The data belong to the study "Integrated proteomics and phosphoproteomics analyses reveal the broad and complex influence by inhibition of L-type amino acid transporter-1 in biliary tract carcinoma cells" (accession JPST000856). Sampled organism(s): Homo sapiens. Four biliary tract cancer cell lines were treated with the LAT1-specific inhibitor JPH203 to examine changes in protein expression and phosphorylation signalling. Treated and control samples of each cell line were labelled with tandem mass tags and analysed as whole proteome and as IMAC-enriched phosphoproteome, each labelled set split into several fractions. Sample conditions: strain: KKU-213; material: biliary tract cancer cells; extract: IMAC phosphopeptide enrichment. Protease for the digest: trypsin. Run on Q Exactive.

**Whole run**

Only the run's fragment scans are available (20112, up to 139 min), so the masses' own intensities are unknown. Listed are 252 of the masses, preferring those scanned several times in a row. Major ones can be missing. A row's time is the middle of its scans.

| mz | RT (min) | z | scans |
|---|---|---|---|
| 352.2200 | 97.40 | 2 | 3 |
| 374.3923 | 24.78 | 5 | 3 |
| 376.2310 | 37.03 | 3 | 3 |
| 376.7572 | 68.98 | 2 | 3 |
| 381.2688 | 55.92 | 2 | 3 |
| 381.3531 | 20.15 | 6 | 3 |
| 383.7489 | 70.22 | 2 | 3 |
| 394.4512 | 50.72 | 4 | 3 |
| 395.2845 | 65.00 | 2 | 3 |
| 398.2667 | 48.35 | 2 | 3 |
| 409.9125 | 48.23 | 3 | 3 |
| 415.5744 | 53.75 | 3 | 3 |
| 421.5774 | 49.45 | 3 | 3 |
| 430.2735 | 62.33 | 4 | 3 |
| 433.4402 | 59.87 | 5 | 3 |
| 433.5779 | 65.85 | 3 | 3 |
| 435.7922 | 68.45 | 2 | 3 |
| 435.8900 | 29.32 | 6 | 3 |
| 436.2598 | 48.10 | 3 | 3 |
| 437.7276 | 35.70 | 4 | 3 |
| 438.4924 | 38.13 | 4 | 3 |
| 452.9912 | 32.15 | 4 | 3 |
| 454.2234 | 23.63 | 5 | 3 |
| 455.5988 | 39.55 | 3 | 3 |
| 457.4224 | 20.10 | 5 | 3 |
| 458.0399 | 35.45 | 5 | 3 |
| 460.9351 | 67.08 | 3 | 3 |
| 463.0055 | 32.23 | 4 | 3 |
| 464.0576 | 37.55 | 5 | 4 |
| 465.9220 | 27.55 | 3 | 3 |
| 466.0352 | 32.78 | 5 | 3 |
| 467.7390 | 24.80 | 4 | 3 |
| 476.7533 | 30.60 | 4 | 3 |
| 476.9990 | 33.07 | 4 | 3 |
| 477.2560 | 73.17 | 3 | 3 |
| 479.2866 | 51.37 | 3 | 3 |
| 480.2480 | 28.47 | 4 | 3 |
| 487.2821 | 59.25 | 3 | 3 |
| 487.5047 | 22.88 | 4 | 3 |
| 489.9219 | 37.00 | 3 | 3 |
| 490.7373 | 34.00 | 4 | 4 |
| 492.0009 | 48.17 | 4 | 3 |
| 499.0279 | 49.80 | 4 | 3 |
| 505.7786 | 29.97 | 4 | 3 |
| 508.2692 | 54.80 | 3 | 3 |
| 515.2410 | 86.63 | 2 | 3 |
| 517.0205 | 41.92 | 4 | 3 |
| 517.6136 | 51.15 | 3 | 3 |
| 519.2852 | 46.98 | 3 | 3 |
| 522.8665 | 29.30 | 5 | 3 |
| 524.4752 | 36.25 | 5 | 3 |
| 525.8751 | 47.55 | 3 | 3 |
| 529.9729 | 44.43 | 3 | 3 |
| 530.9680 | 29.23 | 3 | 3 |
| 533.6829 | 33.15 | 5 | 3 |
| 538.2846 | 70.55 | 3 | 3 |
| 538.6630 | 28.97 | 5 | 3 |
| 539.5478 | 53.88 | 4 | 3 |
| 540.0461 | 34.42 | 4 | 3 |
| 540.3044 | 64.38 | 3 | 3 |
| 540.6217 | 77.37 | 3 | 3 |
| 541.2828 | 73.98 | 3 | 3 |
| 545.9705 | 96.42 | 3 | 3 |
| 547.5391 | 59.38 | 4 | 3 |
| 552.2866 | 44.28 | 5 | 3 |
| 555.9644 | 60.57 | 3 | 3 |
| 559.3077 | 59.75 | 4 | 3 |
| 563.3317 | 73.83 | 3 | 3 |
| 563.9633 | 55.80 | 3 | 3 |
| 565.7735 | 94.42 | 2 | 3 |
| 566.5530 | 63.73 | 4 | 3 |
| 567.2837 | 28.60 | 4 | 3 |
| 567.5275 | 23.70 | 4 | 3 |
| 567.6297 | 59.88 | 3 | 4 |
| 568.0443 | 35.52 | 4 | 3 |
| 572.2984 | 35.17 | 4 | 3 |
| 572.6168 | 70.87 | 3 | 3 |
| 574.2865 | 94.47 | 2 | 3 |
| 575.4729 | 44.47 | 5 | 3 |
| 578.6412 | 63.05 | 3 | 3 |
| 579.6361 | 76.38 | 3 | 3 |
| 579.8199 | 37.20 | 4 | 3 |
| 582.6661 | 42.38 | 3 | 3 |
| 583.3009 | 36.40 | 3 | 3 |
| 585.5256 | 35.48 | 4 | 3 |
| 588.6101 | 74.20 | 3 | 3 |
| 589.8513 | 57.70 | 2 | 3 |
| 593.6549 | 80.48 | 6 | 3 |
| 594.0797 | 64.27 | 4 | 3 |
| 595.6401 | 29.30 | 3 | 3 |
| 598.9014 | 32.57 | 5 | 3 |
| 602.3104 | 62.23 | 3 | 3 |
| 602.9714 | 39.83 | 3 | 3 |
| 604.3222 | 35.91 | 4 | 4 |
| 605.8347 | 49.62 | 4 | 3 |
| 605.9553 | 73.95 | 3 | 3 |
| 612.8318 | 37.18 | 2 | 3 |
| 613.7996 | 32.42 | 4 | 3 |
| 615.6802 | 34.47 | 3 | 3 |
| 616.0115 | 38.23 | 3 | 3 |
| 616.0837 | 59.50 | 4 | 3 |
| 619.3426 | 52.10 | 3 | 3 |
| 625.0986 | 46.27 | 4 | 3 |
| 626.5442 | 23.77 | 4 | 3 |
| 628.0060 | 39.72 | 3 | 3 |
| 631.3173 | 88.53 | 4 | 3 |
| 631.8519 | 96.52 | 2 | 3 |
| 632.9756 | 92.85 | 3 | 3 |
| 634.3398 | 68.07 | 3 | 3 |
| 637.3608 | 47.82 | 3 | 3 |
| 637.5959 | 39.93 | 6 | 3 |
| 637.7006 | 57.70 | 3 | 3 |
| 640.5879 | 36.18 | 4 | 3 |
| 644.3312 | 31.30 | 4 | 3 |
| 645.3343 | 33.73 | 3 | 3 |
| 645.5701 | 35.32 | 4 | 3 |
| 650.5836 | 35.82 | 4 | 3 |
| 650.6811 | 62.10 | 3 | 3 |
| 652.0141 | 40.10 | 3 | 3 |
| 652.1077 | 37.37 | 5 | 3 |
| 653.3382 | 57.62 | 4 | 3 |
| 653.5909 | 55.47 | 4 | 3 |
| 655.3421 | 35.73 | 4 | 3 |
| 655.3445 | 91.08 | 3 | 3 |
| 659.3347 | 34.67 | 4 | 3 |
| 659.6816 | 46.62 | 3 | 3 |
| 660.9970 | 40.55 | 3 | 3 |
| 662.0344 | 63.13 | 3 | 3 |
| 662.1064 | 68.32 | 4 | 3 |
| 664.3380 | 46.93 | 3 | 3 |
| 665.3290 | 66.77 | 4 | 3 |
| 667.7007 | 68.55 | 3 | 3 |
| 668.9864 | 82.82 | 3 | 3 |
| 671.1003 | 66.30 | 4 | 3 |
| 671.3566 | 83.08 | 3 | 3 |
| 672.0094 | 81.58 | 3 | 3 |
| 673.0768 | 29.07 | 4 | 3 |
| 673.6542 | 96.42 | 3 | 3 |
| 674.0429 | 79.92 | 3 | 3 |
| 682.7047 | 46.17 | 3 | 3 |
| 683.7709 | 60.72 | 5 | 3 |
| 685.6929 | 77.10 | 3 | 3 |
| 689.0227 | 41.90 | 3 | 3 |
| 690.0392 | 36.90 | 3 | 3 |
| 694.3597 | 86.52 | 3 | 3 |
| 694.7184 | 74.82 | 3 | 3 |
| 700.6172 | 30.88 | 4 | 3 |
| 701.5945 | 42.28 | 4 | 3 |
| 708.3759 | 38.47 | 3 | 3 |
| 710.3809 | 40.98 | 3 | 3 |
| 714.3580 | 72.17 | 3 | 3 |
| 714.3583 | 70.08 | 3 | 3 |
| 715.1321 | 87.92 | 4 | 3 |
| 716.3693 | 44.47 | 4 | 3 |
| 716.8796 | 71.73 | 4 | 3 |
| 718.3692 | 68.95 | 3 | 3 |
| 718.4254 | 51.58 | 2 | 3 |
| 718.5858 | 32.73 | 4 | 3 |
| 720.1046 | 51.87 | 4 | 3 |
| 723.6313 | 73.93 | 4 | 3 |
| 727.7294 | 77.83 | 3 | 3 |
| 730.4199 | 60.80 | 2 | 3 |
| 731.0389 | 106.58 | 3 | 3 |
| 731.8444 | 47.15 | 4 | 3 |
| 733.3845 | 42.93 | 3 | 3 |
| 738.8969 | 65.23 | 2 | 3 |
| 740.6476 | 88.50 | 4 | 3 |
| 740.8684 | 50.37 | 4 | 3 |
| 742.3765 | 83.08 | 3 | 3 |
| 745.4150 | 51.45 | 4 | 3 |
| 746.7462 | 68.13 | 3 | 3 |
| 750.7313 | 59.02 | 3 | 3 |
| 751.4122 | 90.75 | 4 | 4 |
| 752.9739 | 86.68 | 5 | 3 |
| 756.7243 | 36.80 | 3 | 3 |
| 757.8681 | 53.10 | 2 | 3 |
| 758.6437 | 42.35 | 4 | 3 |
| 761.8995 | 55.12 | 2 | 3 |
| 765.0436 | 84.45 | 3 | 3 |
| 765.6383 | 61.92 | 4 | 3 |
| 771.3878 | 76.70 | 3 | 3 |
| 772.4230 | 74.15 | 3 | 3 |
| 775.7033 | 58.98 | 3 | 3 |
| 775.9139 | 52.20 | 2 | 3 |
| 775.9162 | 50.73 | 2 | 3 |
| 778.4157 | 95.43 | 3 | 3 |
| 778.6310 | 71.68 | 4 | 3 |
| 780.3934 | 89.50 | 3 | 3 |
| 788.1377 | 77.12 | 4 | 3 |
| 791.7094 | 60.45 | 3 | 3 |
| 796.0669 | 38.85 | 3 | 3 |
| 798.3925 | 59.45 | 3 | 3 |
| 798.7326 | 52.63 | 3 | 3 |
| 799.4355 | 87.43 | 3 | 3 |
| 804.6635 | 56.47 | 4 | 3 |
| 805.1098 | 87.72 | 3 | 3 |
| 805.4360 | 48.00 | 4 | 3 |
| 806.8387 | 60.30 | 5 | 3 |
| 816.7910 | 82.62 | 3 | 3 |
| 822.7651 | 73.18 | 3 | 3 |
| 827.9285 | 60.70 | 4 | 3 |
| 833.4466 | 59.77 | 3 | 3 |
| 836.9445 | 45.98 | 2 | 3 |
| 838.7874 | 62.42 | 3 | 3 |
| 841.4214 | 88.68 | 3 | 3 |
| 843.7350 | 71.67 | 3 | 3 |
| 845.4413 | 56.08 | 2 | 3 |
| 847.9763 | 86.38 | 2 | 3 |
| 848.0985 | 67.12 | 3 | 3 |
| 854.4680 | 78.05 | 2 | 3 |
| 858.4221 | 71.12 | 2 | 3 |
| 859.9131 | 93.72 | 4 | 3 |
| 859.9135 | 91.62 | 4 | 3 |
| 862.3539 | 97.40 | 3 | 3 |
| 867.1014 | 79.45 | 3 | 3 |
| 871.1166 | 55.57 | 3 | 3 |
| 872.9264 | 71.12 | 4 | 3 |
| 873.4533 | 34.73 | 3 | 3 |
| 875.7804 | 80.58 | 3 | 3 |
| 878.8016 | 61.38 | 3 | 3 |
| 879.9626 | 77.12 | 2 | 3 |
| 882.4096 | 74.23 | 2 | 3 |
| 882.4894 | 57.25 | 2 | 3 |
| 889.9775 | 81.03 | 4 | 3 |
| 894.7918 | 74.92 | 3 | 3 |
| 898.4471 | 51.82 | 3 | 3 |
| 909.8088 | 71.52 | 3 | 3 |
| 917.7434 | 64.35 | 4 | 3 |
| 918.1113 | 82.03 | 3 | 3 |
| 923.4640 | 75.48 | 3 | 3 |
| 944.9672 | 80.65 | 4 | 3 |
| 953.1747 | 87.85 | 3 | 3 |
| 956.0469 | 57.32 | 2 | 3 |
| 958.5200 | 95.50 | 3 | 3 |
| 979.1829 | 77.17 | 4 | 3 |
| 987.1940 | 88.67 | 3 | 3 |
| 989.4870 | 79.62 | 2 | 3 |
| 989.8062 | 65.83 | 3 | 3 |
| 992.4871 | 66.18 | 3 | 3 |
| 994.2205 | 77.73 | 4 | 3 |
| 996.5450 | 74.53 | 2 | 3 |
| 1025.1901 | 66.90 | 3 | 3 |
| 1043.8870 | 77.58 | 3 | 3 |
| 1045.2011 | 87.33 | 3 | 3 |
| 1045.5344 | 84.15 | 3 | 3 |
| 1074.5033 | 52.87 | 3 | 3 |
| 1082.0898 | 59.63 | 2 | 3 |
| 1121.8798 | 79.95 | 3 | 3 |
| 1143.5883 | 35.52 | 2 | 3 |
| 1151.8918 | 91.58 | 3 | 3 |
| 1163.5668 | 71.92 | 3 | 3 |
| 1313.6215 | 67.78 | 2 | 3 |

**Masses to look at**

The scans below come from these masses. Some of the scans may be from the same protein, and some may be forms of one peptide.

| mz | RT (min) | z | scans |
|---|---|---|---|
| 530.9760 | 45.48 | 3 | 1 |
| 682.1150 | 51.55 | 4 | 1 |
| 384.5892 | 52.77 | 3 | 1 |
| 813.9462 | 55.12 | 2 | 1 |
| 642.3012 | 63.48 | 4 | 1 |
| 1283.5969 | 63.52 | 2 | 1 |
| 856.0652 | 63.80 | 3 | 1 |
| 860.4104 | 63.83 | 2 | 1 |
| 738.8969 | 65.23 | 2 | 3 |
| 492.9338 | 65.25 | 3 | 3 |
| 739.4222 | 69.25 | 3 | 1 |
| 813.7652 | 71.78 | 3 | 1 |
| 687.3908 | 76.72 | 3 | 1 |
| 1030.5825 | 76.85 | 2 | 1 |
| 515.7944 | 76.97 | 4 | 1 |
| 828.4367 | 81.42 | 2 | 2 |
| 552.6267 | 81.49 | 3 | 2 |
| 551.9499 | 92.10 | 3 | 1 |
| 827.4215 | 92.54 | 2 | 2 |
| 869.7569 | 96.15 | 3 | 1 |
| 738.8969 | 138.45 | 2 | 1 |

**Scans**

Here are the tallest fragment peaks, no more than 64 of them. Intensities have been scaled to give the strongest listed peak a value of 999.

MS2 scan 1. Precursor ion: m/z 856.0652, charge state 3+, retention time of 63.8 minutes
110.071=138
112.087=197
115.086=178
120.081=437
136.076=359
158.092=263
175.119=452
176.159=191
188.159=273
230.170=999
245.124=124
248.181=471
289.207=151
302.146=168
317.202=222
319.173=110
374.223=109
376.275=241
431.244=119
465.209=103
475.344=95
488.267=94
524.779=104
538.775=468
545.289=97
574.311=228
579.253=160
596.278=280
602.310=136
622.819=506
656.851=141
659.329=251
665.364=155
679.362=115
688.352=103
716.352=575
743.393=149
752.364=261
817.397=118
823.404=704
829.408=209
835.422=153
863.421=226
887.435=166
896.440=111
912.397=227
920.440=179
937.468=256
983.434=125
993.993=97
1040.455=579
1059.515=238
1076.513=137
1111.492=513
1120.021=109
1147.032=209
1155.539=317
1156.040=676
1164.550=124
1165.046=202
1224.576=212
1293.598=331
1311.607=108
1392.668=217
Peak labels: 175.119 (y1), 319.173 (y3), 596.278 (y6), 752.364 (y8), 912.397 (y9), 983.434 (y10), 1040.455 (y11), 1111.492 (y12), 1224.576 (y13), 317.202 (b1), 374.223 (b2), 431.244 (b3), 488.267 (b4), 545.289 (b5), 602.310 (b6), 659.329 (b7), 716.352 (b8), 863.421 (b9), 920.440 (b10), 538.775 (b11^2), 158.092 (y1-NH3), 245.124 (y2-NH3), 302.146 (y3-NH3), 465.209 (y4-NH3), 579.253 (y6-NH3), 1293.598 (y14-H3PO4), 1392.668 (y15-H3PO4), 1076.513 (y25-H3PO4^2), 1059.515 (b11-NH3), 622.819 (b13-H3PO4^2), 679.362 (b14-H3PO4^2), 743.393 (b16-H3PO4^2), 887.435 (b19-H3PO4^2), 993.993 (b22-H3PO4^2), 289.207 (a1), 574.311 (a6), 688.352 (a8), 835.422 (a9), 823.404 (p-H3PO4^3), 112.087 (imm. R-NH3), 120.081 (imm. F), 136.076 (imm. Y), 230.170 (cleaved tag)
Top candidate: [TMT6plex]-SGGGGGGGFGRVS[Phospho]LAGAC[Carbamidomethyl]GVGGYGSR [99%]
From: Keratin, type II cytoskeletal 5 (KRT5, P13647) (or a close relative), a common contaminant

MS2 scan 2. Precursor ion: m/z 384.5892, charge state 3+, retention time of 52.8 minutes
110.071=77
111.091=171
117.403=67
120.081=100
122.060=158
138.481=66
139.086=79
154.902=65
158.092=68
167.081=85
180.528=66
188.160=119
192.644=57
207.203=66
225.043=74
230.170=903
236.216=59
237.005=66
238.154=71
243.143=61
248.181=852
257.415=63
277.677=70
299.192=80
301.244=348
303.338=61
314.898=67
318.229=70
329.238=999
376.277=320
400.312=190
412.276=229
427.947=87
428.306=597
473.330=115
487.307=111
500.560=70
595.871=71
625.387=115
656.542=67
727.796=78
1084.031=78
Peak labels: 376.277 (y1), 473.330 (y2), 329.238 (b1), 428.306 (b2), 301.244 (a1), 400.312 (a2), 230.170 (cleaved tag)
Top candidate: [TMT6plex]-VVPGPPK[TMT6plex] [55%]
From: Coiled-coil domain-containing protein 80 (CCDC80, Q76M96) (or a close relative), if the peptide is right

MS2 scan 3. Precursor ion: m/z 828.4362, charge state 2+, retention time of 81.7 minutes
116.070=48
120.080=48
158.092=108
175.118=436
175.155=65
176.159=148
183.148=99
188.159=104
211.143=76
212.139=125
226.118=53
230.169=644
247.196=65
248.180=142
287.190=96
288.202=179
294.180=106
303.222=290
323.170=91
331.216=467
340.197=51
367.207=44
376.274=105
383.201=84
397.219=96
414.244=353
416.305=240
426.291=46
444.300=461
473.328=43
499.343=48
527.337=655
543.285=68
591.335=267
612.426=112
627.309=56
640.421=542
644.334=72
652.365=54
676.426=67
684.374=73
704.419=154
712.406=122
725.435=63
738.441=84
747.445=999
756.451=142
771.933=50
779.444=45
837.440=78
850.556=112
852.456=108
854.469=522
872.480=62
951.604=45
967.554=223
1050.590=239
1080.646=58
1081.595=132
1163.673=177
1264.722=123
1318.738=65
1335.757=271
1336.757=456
Peak labels: 175.118 (y1), 288.202 (y2), 331.216 (b1), 444.300 (b2), 591.335 (b3), 704.419 (b4), 158.092 (y1-NH3), 414.244 (y4-H3PO4), 543.285 (y5-H3PO4), 644.334 (y6-H3PO4), 854.469 (y8-H3PO4), 967.554 (y9-H3PO4), 426.291 (b2-H2O), 527.337 (b3-CH4SO), 640.421 (b4-CH4SO), 850.556 (b6-CH4SO), 951.604 (b7-CH4SO), 1080.646 (b8-CH4SO), 303.222 (a1), 416.305 (a2), 676.426 (a4), 779.444 (p-H3PO4^2), 230.169 (cleaved tag)
Top candidate: [TMT6plex]-TLM[Oxidation]LPLTEGS[Phospho]LR [98%]
From: Mitoguardin 2 (MIGA2, Q7L4E1)

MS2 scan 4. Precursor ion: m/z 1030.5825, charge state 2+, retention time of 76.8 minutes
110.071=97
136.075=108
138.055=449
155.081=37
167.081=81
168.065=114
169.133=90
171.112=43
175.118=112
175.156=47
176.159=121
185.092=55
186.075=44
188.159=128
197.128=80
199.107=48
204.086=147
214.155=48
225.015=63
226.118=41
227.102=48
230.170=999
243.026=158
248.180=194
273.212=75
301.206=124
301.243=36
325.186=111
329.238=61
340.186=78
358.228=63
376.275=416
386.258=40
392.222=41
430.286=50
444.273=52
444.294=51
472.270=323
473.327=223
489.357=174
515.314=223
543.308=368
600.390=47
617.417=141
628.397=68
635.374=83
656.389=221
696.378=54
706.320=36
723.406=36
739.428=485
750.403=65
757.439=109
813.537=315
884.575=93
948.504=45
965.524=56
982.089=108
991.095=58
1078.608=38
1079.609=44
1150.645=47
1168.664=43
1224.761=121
Peak labels: 376.275 (y1), 489.357 (y2), 617.417 (y3), 813.537 (y5), 884.575 (y6), 301.206 (b1), 358.228 (b2), 472.270 (b3), 543.308 (b4), 656.389 (b5), 600.390 (y3-NH3), 739.428 (b6-H3PO4), 965.524 (b8-H3PO4), 1078.608 (b9-H3PO4), 273.212 (a1), 444.273 (a3), 515.314 (a4), 628.397 (a5), 325.186 (int. PVQ), 340.186 (int. PEL), 230.170 (cleaved tag), 1079.609 (b9-H3PO4 isotope)
Top candidate: [TMT6plex]-AGNALT[Phospho]PELAPVQIK[TMT6plex] [99%]
From: TCF3 fusion partner (TFPT, P0C1Z6)

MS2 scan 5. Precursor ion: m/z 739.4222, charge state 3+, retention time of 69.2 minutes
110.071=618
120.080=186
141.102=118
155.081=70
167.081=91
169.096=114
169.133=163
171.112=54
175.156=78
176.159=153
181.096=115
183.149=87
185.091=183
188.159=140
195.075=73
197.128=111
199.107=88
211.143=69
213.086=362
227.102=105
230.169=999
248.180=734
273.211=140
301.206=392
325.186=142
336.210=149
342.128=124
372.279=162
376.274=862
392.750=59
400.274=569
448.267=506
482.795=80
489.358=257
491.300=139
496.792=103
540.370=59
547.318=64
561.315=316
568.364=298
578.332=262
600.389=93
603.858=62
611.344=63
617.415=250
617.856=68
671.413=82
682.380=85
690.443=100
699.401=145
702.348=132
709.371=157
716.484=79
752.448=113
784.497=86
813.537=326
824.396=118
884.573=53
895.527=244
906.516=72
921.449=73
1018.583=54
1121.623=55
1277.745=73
Against scan 4, the neutral mass is about 156.09 Da heavier. Recurring here: scan 4's y1, y2, y3, y5 and y6. Shifted by that mass: that scan's b4 to 699.401 (b5 here).
Peak labels: 376.274 (y1), 489.358 (y2), 617.415 (y3), 716.484 (y4), 813.537 (y5), 884.573 (y6), 699.401 (b5), 600.389 (y3-NH3), 611.344 (b4-NH3), 682.380 (b5-NH3), 895.527 (b7-H3PO4), 448.267 (b7-H3PO4^2), 496.792 (b8-H3PO4^2), 1121.623 (b9-H3PO4), 561.315 (b9-H3PO4^2), 617.856 (b10-H3PO4^2), 671.413 (a5), 325.186 (int. PVQ), 230.169 (cleaved tag)
Top candidate: [TMT6plex]-RAGNALT[Phospho]PELAPVQIK[TMT6plex] [99%]
From: TCF3 fusion partner (TFPT, P0C1Z6)

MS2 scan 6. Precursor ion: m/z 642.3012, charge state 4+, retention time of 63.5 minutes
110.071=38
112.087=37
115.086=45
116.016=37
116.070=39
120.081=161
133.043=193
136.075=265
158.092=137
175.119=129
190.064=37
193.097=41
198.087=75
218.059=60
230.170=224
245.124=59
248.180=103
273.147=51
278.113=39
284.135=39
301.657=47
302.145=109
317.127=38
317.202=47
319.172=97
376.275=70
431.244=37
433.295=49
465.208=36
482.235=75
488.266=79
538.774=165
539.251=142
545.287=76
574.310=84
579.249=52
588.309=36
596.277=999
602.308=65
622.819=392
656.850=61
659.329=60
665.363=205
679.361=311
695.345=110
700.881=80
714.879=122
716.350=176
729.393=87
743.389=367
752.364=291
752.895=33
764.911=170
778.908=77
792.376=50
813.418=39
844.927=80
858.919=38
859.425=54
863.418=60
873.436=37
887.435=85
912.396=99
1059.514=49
Same neutral mass as scan 1, at another charge and at about the same time. The peaks in common include scan 1's b8, b9, b11^2, y1, y3, y6, y8 and y9.
Peak labels: 175.119 (y1), 319.172 (y3), 482.235 (y4), 539.251 (y5), 596.277 (y6), 695.345 (y7), 752.364 (y8), 912.396 (y9), 317.202 (b1), 431.244 (b3), 488.266 (b4), 545.287 (b5), 602.308 (b6), 659.329 (b7), 716.350 (b8), 863.418 (b9), 538.774 (b11^2), 588.309 (b12^2), 792.376 (b16^2), 158.092 (y1-NH3), 245.124 (y2-NH3), 302.145 (y3-NH3), 465.208 (y4-NH3), 579.249 (y6-NH3), 1059.514 (b11-NH3), 622.819 (b13-H3PO4^2), 679.361 (b14-H3PO4^2), 714.879 (b15-H3PO4^2), 743.389 (b16-H3PO4^2), 778.908 (b17-H3PO4^2), 858.919 (b18-H3PO4^2), 887.435 (b19-H3PO4^2), 574.310 (a6), 190.064 (int. C[Carbamidomethyl]G-CO), 218.059 (int. C[Carbamidomethyl]G), 278.113 (int. GGY), 317.127 (int. C[Carbamidomethyl]GV), 112.087 (imm. R-NH3), 120.081 (imm. F), 133.043 (imm. C(cam)), 136.075 (imm. Y), 230.170 (cleaved tag), 859.425 (b18-H3PO4^2 isotope)
Top candidate: [TMT6plex]-SGGGGGGGFGRVS[Phospho]LAGAC[Carbamidomethyl]GVGGYGSR [99%]
From: Keratin, type II cytoskeletal 5 (KRT5, P13647) (or a close relative), a common contaminant

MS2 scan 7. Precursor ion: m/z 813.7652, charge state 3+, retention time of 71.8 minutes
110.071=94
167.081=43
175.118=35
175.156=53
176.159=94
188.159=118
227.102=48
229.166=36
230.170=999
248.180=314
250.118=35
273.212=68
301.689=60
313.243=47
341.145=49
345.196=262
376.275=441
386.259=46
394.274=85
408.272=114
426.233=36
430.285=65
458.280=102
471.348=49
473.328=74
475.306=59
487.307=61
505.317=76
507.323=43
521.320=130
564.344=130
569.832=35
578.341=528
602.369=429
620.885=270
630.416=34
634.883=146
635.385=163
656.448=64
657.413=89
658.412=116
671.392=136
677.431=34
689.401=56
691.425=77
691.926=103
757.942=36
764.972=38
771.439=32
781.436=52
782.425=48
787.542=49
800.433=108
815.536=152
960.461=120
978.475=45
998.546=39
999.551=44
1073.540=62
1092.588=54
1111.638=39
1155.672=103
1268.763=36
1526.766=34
Peak labels: 376.275 (y1), 505.317 (y2), 602.369 (y3), 301.689 (y3^2), 345.196 (b1), 458.280 (b2), 815.536 (b3), 408.272 (b3^2), 521.320 (b5^2), 1155.672 (b6), 578.341 (b6^2), 1268.763 (b7), 634.883 (b7^2), 691.425 (b8^2), 771.439 (b9^2), 487.307 (y2-H2O), 671.392 (y4-H3PO4), 800.433 (y5-H3PO4), 960.461 (y6-H3PO4), 1073.540 (y7-H3PO4), 1526.766 (y11-H3PO4), 569.832 (b6-NH3^2), 430.285 (a2), 787.542 (a3), 227.102 (int. PE), 341.145 (int. PEN), 471.348 (int. LK[TMT6plex]), 230.170 (cleaved tag), 635.385 (b7^2 isotope), 691.926 (b8^2 isotope)
Top candidate: [TMT6plex]-DLK[TMT6plex]PENILC[Carbamidomethyl]ES[Phospho]PEK[TMT6plex] [99%]
From: MAP kinase-interacting serine/threonine-protein kinase 1 (MKNK1, Q9BUB5)

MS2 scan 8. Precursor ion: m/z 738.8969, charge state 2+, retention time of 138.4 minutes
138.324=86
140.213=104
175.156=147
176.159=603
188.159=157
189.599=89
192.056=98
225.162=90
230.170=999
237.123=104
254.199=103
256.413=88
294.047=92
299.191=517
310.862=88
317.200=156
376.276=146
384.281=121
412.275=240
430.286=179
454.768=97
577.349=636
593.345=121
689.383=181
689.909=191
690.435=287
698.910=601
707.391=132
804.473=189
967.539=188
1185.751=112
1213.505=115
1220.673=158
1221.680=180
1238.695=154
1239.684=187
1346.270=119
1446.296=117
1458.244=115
Peak labels: 376.276 (y1), 577.349 (y4), 690.435 (y5), 804.473 (y6), 967.539 (y7), 412.275 (b2-H3PO4), 689.383 (b4-H3PO4), 689.909 (p-H3PO4^2), 230.170 (cleaved tag)
Top candidate: [TMT6plex]-S[Phospho]LYNLGGSK[TMT6plex] [98%]
From: Keratin, type II cytoskeletal 5 (KRT5, P13647) (or a close relative), a common contaminant

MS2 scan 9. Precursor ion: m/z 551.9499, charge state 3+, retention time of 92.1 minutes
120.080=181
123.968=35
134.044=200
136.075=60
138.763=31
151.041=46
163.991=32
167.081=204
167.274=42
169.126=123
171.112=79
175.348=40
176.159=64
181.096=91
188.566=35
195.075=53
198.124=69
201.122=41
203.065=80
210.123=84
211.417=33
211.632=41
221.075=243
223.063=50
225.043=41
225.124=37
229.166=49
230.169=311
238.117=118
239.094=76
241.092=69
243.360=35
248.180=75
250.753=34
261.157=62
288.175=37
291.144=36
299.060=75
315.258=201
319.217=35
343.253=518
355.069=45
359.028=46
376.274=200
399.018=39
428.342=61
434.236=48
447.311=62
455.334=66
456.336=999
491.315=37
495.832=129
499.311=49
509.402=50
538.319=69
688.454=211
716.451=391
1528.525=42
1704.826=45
Peak labels: 134.044 (y1), 221.075 (y2), 343.253 (b1), 456.336 (b2), 716.451 (b4), 203.065 (y2-H2O), 315.258 (a1), 428.342 (a2), 688.454 (a4), 136.075 (imm. Y), 230.169 (cleaved tag)
Top candidate: [TMT6plex]-LLPYPTLAS[Phospho]PASD [85%]; or [TMT6plex]-LLPYPT[Phospho]LASPASD [5%]
Same sequence; the site is what is uncertain.
From: TCF3 fusion partner (TFPT, P0C1Z6)

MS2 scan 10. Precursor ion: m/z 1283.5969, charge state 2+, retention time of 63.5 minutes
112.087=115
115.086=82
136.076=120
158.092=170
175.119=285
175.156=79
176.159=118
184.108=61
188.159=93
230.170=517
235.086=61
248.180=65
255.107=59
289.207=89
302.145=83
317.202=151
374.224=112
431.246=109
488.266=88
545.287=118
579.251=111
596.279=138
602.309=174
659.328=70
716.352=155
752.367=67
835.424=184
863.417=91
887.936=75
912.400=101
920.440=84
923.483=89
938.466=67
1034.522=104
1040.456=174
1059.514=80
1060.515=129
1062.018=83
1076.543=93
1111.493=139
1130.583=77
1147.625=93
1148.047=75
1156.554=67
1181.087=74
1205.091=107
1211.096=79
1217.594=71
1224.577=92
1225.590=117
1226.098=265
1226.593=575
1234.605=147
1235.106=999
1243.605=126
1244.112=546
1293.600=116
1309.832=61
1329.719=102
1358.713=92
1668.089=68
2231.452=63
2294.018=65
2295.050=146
The same neutral mass as scan 6, in a different charge state and at about the same time. Recurring here: that scan's b6, b7, b8, b9, y1, y6, y8 and y9.
Peak labels: 175.119 (y1), 596.279 (y6), 752.367 (y8), 912.400 (y9), 1040.456 (y11), 1111.493 (y12), 1224.577 (y13), 317.202 (b1), 374.224 (b2), 431.246 (b3), 488.266 (b4), 545.287 (b5), 602.309 (b6), 659.328 (b7), 716.352 (b8), 863.417 (b9), 920.440 (b10), 1076.543 (b11), 158.092 (y1-NH3), 302.145 (y3-NH3), 579.251 (y6-NH3), 1293.600 (y14-H3PO4), 1059.514 (b11-NH3), 289.207 (a1), 835.424 (a9), 1234.605 (p-H3PO4^2), 112.087 (imm. R-NH3), 136.076 (imm. Y), 230.170 (cleaved tag), 1225.590 (y13 isotope)
Top candidate: [TMT6plex]-SGGGGGGGFGRVS[Phospho]LAGAC[Carbamidomethyl]GVGGYGSR [99%]
From: Keratin, type II cytoskeletal 5 (KRT5, P13647) (or a close relative), a common contaminant

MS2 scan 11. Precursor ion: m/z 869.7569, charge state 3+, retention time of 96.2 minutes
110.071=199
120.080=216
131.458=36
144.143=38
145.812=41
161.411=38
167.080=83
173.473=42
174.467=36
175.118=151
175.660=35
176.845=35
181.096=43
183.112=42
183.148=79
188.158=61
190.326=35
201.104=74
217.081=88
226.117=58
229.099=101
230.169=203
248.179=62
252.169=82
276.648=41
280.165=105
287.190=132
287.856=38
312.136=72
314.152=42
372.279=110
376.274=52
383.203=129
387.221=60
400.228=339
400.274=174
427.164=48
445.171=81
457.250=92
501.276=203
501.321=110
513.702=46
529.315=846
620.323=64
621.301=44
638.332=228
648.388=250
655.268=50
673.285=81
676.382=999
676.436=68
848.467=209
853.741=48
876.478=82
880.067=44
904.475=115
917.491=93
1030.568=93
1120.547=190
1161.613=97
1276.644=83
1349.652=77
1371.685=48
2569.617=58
Peak labels: 175.118 (y1), 400.228 (y3), 501.276 (y4), 638.332 (y5), 848.467 (y7), 287.190 (b1), 400.274 (b2), 529.315 (b3), 676.382 (b4), 904.475 (b6), 1120.547 (b8), 383.203 (y3-NH3), 620.323 (y5-H2O), 621.301 (y5-NH3), 917.491 (y8-H3PO4), 1030.568 (y9-H3PO4), 1161.613 (y10-H3PO4), 1276.644 (y11-H3PO4), 372.279 (a2), 501.321 (a3), 648.388 (a4), 876.478 (a6), 201.104 (int. PM-CO), 217.081 (int. TD), 226.117 (int. PQ), 229.099 (int. PM), 445.171 (int. PMTD), 673.285 (int. PMTDLD), 110.071 (imm. H), 120.080 (imm. F), 230.169 (cleaved tag)
Top candidate: [TMT6plex]-GLEFPMTDLDMLS[Phospho]PIHTPQR [99%]
From: Target of Myb1 membrane trafficking protein (TOM1, O60784)

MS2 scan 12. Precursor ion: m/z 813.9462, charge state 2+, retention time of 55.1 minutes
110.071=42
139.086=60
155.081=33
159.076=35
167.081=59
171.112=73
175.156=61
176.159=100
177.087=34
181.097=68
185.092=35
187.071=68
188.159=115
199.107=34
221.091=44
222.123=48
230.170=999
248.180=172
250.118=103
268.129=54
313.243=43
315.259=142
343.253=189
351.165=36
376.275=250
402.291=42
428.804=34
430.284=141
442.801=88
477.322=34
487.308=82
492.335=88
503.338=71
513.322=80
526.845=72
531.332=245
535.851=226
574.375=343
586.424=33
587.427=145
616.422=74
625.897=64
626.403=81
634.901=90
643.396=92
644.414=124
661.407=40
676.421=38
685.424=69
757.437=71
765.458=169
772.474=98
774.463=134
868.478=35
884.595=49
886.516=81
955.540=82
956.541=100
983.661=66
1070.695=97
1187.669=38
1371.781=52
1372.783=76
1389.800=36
Peak labels: 376.275 (y1), 477.322 (y2), 574.375 (y3), 343.253 (b1), 430.284 (b2), 531.332 (b3), 644.414 (b4), 772.474 (b5), 886.516 (b6), 643.396 (y4-H3PO4), 757.437 (y5-H3PO4), 513.322 (b3-H2O), 626.403 (b4-H2O), 955.540 (b7-H3PO4), 315.259 (a1), 402.291 (a2), 503.338 (a3), 616.422 (a4), 230.170 (cleaved tag)
Top candidate: [TMT6plex]-LSTIQNS[Phospho]PTK[TMT6plex] [99%]
From: Protein SLX4IP (SLX4IP, Q5VYV7)

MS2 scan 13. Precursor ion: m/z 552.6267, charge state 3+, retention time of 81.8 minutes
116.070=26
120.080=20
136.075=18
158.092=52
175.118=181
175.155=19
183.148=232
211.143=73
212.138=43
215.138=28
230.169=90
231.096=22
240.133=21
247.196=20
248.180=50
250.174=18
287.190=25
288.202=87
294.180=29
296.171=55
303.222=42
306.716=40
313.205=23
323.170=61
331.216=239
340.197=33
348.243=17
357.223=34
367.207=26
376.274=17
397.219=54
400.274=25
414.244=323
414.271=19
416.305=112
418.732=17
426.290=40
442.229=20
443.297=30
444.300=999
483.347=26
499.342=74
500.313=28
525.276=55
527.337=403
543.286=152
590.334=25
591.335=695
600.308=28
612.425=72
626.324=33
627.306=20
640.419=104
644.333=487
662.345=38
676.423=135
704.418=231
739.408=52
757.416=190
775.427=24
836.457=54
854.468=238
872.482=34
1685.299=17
Same neutral mass as scan 3, at another charge and at about the same time. Shared peaks include scan 3's b1, b2, b3, b4, y1 and y2.
Peak labels: 175.118 (y1), 288.202 (y2), 331.216 (b1), 444.300 (b2), 591.335 (b3), 704.418 (b4), 158.092 (y1-NH3), 357.223 (y3-H3PO4), 414.244 (y4-H3PO4), 543.286 (y5-H3PO4), 644.333 (y6-H3PO4), 757.416 (y7-H3PO4), 854.468 (y8-H3PO4), 426.290 (b2-H2O), 527.337 (b3-CH4SO), 640.419 (b4-CH4SO), 303.222 (a1), 416.305 (a2), 676.423 (a4), 183.148 (int. LP-CO), 211.143 (int. LP), 215.138 (int. LT), 231.096 (int. TE), 230.169 (cleaved tag)
Top candidate: [TMT6plex]-TLM[Oxidation]LPLTEGS[Phospho]LR [99%]
From: Mitoguardin 2 (MIGA2, Q7L4E1)

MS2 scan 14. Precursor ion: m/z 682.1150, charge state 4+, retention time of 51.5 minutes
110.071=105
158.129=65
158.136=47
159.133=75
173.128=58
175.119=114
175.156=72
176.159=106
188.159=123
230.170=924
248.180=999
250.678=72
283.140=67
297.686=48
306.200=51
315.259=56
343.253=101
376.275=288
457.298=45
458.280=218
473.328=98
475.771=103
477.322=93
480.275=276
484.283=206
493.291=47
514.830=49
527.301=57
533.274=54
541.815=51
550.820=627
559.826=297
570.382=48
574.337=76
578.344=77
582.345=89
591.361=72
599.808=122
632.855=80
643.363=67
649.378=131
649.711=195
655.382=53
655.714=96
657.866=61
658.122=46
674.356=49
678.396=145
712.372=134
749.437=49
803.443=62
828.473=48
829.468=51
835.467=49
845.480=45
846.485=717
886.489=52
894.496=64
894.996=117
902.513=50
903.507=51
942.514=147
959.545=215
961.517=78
Peak labels: no assignments
Top candidate: none found

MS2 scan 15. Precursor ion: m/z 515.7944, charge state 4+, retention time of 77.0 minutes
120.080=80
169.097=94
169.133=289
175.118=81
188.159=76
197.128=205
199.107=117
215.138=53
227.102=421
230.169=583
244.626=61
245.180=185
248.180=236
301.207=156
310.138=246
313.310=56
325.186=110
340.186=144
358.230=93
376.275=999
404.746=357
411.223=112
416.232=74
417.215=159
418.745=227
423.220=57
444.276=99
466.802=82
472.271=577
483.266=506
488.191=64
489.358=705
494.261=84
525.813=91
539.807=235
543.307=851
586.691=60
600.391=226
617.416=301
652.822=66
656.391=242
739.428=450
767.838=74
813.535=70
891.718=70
The same neutral mass as scan 4, in a different charge state and at about the same time. The peaks in common include scan 4's b2, b3, b4, b5, y1, y2, y3 and y5.
Peak labels: 376.275 (y1), 489.358 (y2), 245.180 (y2^2), 617.416 (y3), 813.535 (y5), 301.207 (b1), 358.230 (b2), 472.271 (b3), 543.307 (b4), 656.391 (b5), 600.391 (y3-NH3), 739.428 (b6-H3PO4), 444.276 (a3), 169.097 (int. AP), 169.133 (int. PV-CO), 197.128 (int. PV), 199.107 (int. PE-CO), 227.102 (int. PE), 325.186 (int. PVQ), 340.186 (int. PEL), 411.223 (int. PELA), 230.169 (cleaved tag)
Top candidate: [TMT6plex]-AGNALT[Phospho]PELAPVQIK[TMT6plex] [99%]
From: TCF3 fusion partner (TFPT, P0C1Z6)

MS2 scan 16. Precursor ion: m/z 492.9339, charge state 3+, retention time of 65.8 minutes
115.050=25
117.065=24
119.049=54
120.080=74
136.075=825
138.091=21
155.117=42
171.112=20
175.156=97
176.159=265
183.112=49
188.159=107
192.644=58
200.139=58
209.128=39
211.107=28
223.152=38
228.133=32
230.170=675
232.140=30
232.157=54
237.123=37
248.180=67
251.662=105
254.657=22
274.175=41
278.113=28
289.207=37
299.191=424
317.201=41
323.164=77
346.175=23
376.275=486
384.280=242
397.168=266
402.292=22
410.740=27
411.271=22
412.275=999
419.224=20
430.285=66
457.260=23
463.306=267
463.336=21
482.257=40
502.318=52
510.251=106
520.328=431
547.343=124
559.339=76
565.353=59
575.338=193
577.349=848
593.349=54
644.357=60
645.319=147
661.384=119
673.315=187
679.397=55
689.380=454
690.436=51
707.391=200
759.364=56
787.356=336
The same neutral mass as scan 8, in a different charge state, but 73 min earlier. The peaks in common include that scan's y1, y4 and y5.
Peak labels: 376.275 (y1), 463.306 (y2), 232.157 (y2^2), 520.328 (y3), 577.349 (y4), 690.436 (y5), 397.168 (b1), 510.251 (b2), 673.315 (b3), 787.356 (b4), 223.152 (y2-H2O^2), 502.318 (y3-H2O), 251.662 (y3-H2O^2), 559.339 (y4-H2O), 412.275 (b2-H3PO4), 575.338 (b3-H3PO4), 689.380 (b4-H3PO4), 482.257 (a2), 645.319 (a3), 759.364 (a4), 115.050 (int. GG), 171.112 (int. LG), 200.139 (int. NL-CO), 228.133 (int. NL), 278.113 (int. YN), 136.075 (imm. Y), 230.170 (cleaved tag)
Top candidate: [TMT6plex]-S[Phospho]LYNLGGSK[TMT6plex] [99%]
From: Keratin, type II cytoskeletal 5 (KRT5, P13647) (or a close relative), a common contaminant

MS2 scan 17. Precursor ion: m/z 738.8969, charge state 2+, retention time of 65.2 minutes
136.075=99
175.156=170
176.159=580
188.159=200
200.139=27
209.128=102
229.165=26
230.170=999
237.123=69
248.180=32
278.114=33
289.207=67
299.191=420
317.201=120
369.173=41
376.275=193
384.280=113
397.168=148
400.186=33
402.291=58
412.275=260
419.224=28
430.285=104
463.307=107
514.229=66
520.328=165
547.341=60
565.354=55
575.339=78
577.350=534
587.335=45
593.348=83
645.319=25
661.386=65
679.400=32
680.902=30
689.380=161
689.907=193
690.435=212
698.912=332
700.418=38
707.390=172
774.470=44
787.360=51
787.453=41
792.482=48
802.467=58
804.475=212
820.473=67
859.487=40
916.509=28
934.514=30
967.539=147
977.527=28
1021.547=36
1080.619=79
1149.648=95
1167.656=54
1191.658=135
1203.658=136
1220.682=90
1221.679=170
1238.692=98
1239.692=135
Same precursor as scan 8, but 73 min earlier. Recurring here: scan 8's y1, y4, y5, y6 and y7.
Peak labels: 376.275 (y1), 463.307 (y2), 520.328 (y3), 577.350 (y4), 690.435 (y5), 804.475 (y6), 967.539 (y7), 1080.619 (y8), 397.168 (b1), 787.360 (b4), 787.453 (y6-NH3), 412.275 (b2-H3PO4), 575.339 (b3-H3PO4), 689.380 (b4-H3PO4), 802.467 (b5-H3PO4), 859.487 (b6-H3PO4), 916.509 (b7-H3PO4), 369.173 (a1), 645.319 (a3), 689.907 (p-H3PO4^2), 136.075 (imm. Y), 230.170 (cleaved tag)
Top candidate: [TMT6plex]-S[Phospho]LYNLGGSK[TMT6plex] [99%]
From: Keratin, type II cytoskeletal 5 (KRT5, P13647) (or a close relative), a common contaminant

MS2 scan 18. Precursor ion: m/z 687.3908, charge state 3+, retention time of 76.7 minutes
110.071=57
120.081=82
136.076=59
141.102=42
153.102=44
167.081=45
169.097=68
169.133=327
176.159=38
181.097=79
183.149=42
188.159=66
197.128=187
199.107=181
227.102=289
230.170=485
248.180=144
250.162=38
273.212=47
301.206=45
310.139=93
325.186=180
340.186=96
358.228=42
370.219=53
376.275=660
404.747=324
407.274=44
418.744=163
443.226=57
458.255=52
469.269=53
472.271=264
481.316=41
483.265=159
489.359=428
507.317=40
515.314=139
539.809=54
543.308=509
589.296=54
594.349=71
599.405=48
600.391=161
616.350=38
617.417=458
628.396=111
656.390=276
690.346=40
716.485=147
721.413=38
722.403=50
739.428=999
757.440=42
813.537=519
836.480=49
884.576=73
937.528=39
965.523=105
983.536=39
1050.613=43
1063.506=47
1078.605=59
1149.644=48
The same neutral mass as scan 4, in a different charge state and at about the same time. Shared peaks include scan 4's b3, b4, b5, y1, y2, y3, y5 and y6.
Peak labels: 376.275 (y1), 489.359 (y2), 617.417 (y3), 716.485 (y4), 813.537 (y5), 407.274 (y5^2), 884.576 (y6), 301.206 (b1), 358.228 (b2), 472.271 (b3), 543.308 (b4), 656.390 (b5), 1063.506 (b8), 599.405 (y3-H2O), 600.391 (y3-NH3), 739.428 (b6-H3PO4), 836.480 (b7-H3PO4), 965.523 (b8-H3PO4), 1078.605 (b9-H3PO4), 1149.644 (b10-H3PO4), 273.212 (a1), 515.314 (a4), 628.396 (a5), 141.102 (int. AP-CO), 169.097 (int. AP), 169.133 (int. PV-CO), 197.128 (int. PV), 199.107 (int. PE-CO), 227.102 (int. PE), 325.186 (int. PVQ), 340.186 (int. PEL), 230.170 (cleaved tag)
Top candidate: [TMT6plex]-AGNALT[Phospho]PELAPVQIK[TMT6plex] [99%]
From: TCF3 fusion partner (TFPT, P0C1Z6)

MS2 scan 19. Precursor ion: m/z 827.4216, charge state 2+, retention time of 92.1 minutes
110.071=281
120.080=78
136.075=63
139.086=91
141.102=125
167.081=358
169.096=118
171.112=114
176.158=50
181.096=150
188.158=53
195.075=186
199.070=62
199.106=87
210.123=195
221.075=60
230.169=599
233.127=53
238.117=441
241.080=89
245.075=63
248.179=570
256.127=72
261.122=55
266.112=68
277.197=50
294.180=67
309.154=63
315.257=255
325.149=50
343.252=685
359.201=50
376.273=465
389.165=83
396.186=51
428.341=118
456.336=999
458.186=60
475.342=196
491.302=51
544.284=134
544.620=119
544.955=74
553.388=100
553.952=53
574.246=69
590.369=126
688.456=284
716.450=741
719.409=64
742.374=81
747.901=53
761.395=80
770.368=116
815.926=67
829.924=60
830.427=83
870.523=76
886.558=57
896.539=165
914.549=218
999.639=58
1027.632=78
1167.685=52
The same neutral mass as scan 9, at another charge and at about the same time. Recurring here: scan 9's b1, b2, b4 and y2.
Peak labels: 221.075 (y2), 389.165 (y4), 343.252 (b1), 456.336 (b2), 553.388 (b3), 716.450 (b4), 914.549 (b6), 1027.632 (b7), 458.186 (y5-H3PO4), 896.539 (b6-H2O), 1167.685 (b9-H3PO4), 315.257 (a1), 428.341 (a2), 688.456 (a4), 886.558 (a6), 999.639 (a7), 238.117 (int. PAS-H2O), 256.127 (int. PAS), 136.075 (imm. Y), 230.169 (cleaved tag)
Top candidate: [TMT6plex]-LLPYPTLAS[Phospho]PASD [99%]
From: TCF3 fusion partner (TFPT, P0C1Z6)

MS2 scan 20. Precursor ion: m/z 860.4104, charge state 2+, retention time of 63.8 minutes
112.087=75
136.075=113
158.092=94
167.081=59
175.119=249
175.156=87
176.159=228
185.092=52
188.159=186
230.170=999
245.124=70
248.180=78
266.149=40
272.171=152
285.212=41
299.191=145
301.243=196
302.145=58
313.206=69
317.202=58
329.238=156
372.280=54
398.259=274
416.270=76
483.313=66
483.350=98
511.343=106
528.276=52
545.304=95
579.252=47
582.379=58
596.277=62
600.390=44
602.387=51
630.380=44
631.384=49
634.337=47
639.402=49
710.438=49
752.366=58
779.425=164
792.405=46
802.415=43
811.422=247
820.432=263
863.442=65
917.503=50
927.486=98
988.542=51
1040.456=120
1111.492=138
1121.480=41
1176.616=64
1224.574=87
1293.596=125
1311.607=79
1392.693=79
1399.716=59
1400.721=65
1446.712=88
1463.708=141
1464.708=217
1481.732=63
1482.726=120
Compared with scan 1, the neutral mass is about 846.37 Da lighter. The peaks in common include that scan's y1, y6, y8, y11, y12 and y13.
Peak labels: 175.119 (y1), 596.277 (y6), 752.366 (y8), 1040.456 (y11), 1111.492 (y12), 1224.574 (y13), 329.238 (b1), 158.092 (y1-NH3), 245.124 (y2-NH3), 302.145 (y3-NH3), 579.252 (y6-NH3), 1293.596 (y14-H3PO4), 398.259 (b2-H3PO4), 511.343 (b3-H3PO4), 582.379 (b4-H3PO4), 639.402 (b5-H3PO4), 710.438 (b6-H3PO4), 927.486 (b8-H3PO4), 301.243 (a1), 811.422 (p-H3PO4^2), 112.087 (imm. R-NH3), 136.075 (imm. Y), 230.170 (cleaved tag)
Top candidate: [TMT6plex]-VS[Phospho]LAGAC[Carbamidomethyl]GVGGYGSR [99%]
From: Keratin, type II cytoskeletal 5 (KRT5, P13647) (or a close relative), a common contaminant

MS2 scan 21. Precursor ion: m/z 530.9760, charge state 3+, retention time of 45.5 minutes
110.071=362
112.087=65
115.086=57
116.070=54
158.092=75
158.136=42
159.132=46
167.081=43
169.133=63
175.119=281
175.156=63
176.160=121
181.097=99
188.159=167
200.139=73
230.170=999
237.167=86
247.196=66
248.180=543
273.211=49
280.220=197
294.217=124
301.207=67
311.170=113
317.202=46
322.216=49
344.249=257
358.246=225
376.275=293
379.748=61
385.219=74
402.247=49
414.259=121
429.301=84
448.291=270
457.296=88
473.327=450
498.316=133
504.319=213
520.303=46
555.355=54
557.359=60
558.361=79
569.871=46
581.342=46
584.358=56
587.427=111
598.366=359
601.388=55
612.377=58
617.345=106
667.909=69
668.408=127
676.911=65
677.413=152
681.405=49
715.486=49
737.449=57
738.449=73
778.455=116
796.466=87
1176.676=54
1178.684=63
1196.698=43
Peak labels: 175.119 (y1), 402.247 (y3), 598.366 (y5), 587.427 (b1), 294.217 (b1^2), 715.486 (b2), 358.246 (b2^2), 158.092 (y1-NH3), 385.219 (y3-NH3), 581.342 (y5-NH3), 681.405 (y6-H3PO4), 778.455 (y7-H3PO4), 448.291 (b4-H3PO4^2), 498.316 (p-H3PO4^3), 311.170 (int. PVN), 112.087 (imm. R-NH3), 230.170 (cleaved tag)
Top candidate: [TMT6plex]-K[TMT6plex]QPT[Phospho]PVNIR [99%]
From: Chromatin target of PRMT1 protein (CHTOP, Q9Y3Y2)

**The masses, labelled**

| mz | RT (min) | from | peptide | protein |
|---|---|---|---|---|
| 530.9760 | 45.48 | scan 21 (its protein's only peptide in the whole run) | [TMT6plex]-K[TMT6plex]QPT[Phospho]PVNIR | CHTOP (rests on one peptide) |
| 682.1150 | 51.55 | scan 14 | unlabelled | - |
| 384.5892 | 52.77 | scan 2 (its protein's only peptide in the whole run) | [TMT6plex]-VVPGPPK[TMT6plex] (uncertain) | CCDC80 (or a close relative), if the peptide is right (rests on one peptide) |
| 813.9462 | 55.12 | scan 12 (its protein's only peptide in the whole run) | [TMT6plex]-LSTIQNS[Phospho]PTK[TMT6plex] | SLX4IP (rests on one peptide) |
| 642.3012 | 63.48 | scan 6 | [TMT6plex]-SGGGGGGGFGRVS[Phospho]LAGAC[Carbamidomethyl]GVGGYGSR | KRT5 (or a close relative), a contaminant |
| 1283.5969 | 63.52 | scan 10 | [TMT6plex]-SGGGGGGGFGRVS[Phospho]LAGAC[Carbamidomethyl]GVGGYGSR | KRT5 (or a close relative), a contaminant |
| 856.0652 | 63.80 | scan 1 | [TMT6plex]-SGGGGGGGFGRVS[Phospho]LAGAC[Carbamidomethyl]GVGGYGSR | KRT5 (or a close relative), a contaminant |
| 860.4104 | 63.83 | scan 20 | [TMT6plex]-VS[Phospho]LAGAC[Carbamidomethyl]GVGGYGSR | KRT5 (or a close relative), a contaminant |
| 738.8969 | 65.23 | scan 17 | [TMT6plex]-S[Phospho]LYNLGGSK[TMT6plex] | KRT5 (or a close relative), a contaminant |
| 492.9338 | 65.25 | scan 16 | [TMT6plex]-S[Phospho]LYNLGGSK[TMT6plex] | KRT5 (or a close relative), a contaminant |
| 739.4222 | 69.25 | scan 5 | [TMT6plex]-RAGNALT[Phospho]PELAPVQIK[TMT6plex] | TFPT |
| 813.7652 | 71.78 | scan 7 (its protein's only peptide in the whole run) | [TMT6plex]-DLK[TMT6plex]PENILC[Carbamidomethyl]ES[Phospho]PEK[TMT6plex] | MKNK1 (rests on one peptide) |
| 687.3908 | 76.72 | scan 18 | [TMT6plex]-AGNALT[Phospho]PELAPVQIK[TMT6plex] | TFPT |
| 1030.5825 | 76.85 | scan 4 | [TMT6plex]-AGNALT[Phospho]PELAPVQIK[TMT6plex] | TFPT |
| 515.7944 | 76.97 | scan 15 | [TMT6plex]-AGNALT[Phospho]PELAPVQIK[TMT6plex] | TFPT |
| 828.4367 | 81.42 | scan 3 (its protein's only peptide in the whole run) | [TMT6plex]-TLM[Oxidation]LPLTEGS[Phospho]LR | MIGA2 (rests on one peptide) |
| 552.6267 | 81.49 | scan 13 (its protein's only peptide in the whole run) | [TMT6plex]-TLM[Oxidation]LPLTEGS[Phospho]LR | MIGA2 (rests on one peptide) |
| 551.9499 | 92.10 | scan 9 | [TMT6plex]-LLPYPTLAS[Phospho]PASD (site uncertain) | TFPT |
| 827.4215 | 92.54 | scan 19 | [TMT6plex]-LLPYPTLAS[Phospho]PASD | TFPT |
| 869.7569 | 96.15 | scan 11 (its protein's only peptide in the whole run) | [TMT6plex]-GLEFPMTDLDMLS[Phospho]PIHTPQR | TOM1 (rests on one peptide) |
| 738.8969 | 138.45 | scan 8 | [TMT6plex]-S[Phospho]LYNLGGSK[TMT6plex] | KRT5 (or a close relative), a contaminant |

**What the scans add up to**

- Scans 1, 6, 8, 10, 16, 17 and 20: 3 peptides of Keratin, type II cytoskeletal 5 (KRT5, P13647), a common contaminant. These scans cover residues 38-72 of its 590 residues.
- Scans 4, 5, 9, 15, 18 and 19: 3 peptides of TCF3 fusion partner (TFPT, P0C1Z6). These scans cover residues 201-216 and 241-253 of its 253 residues.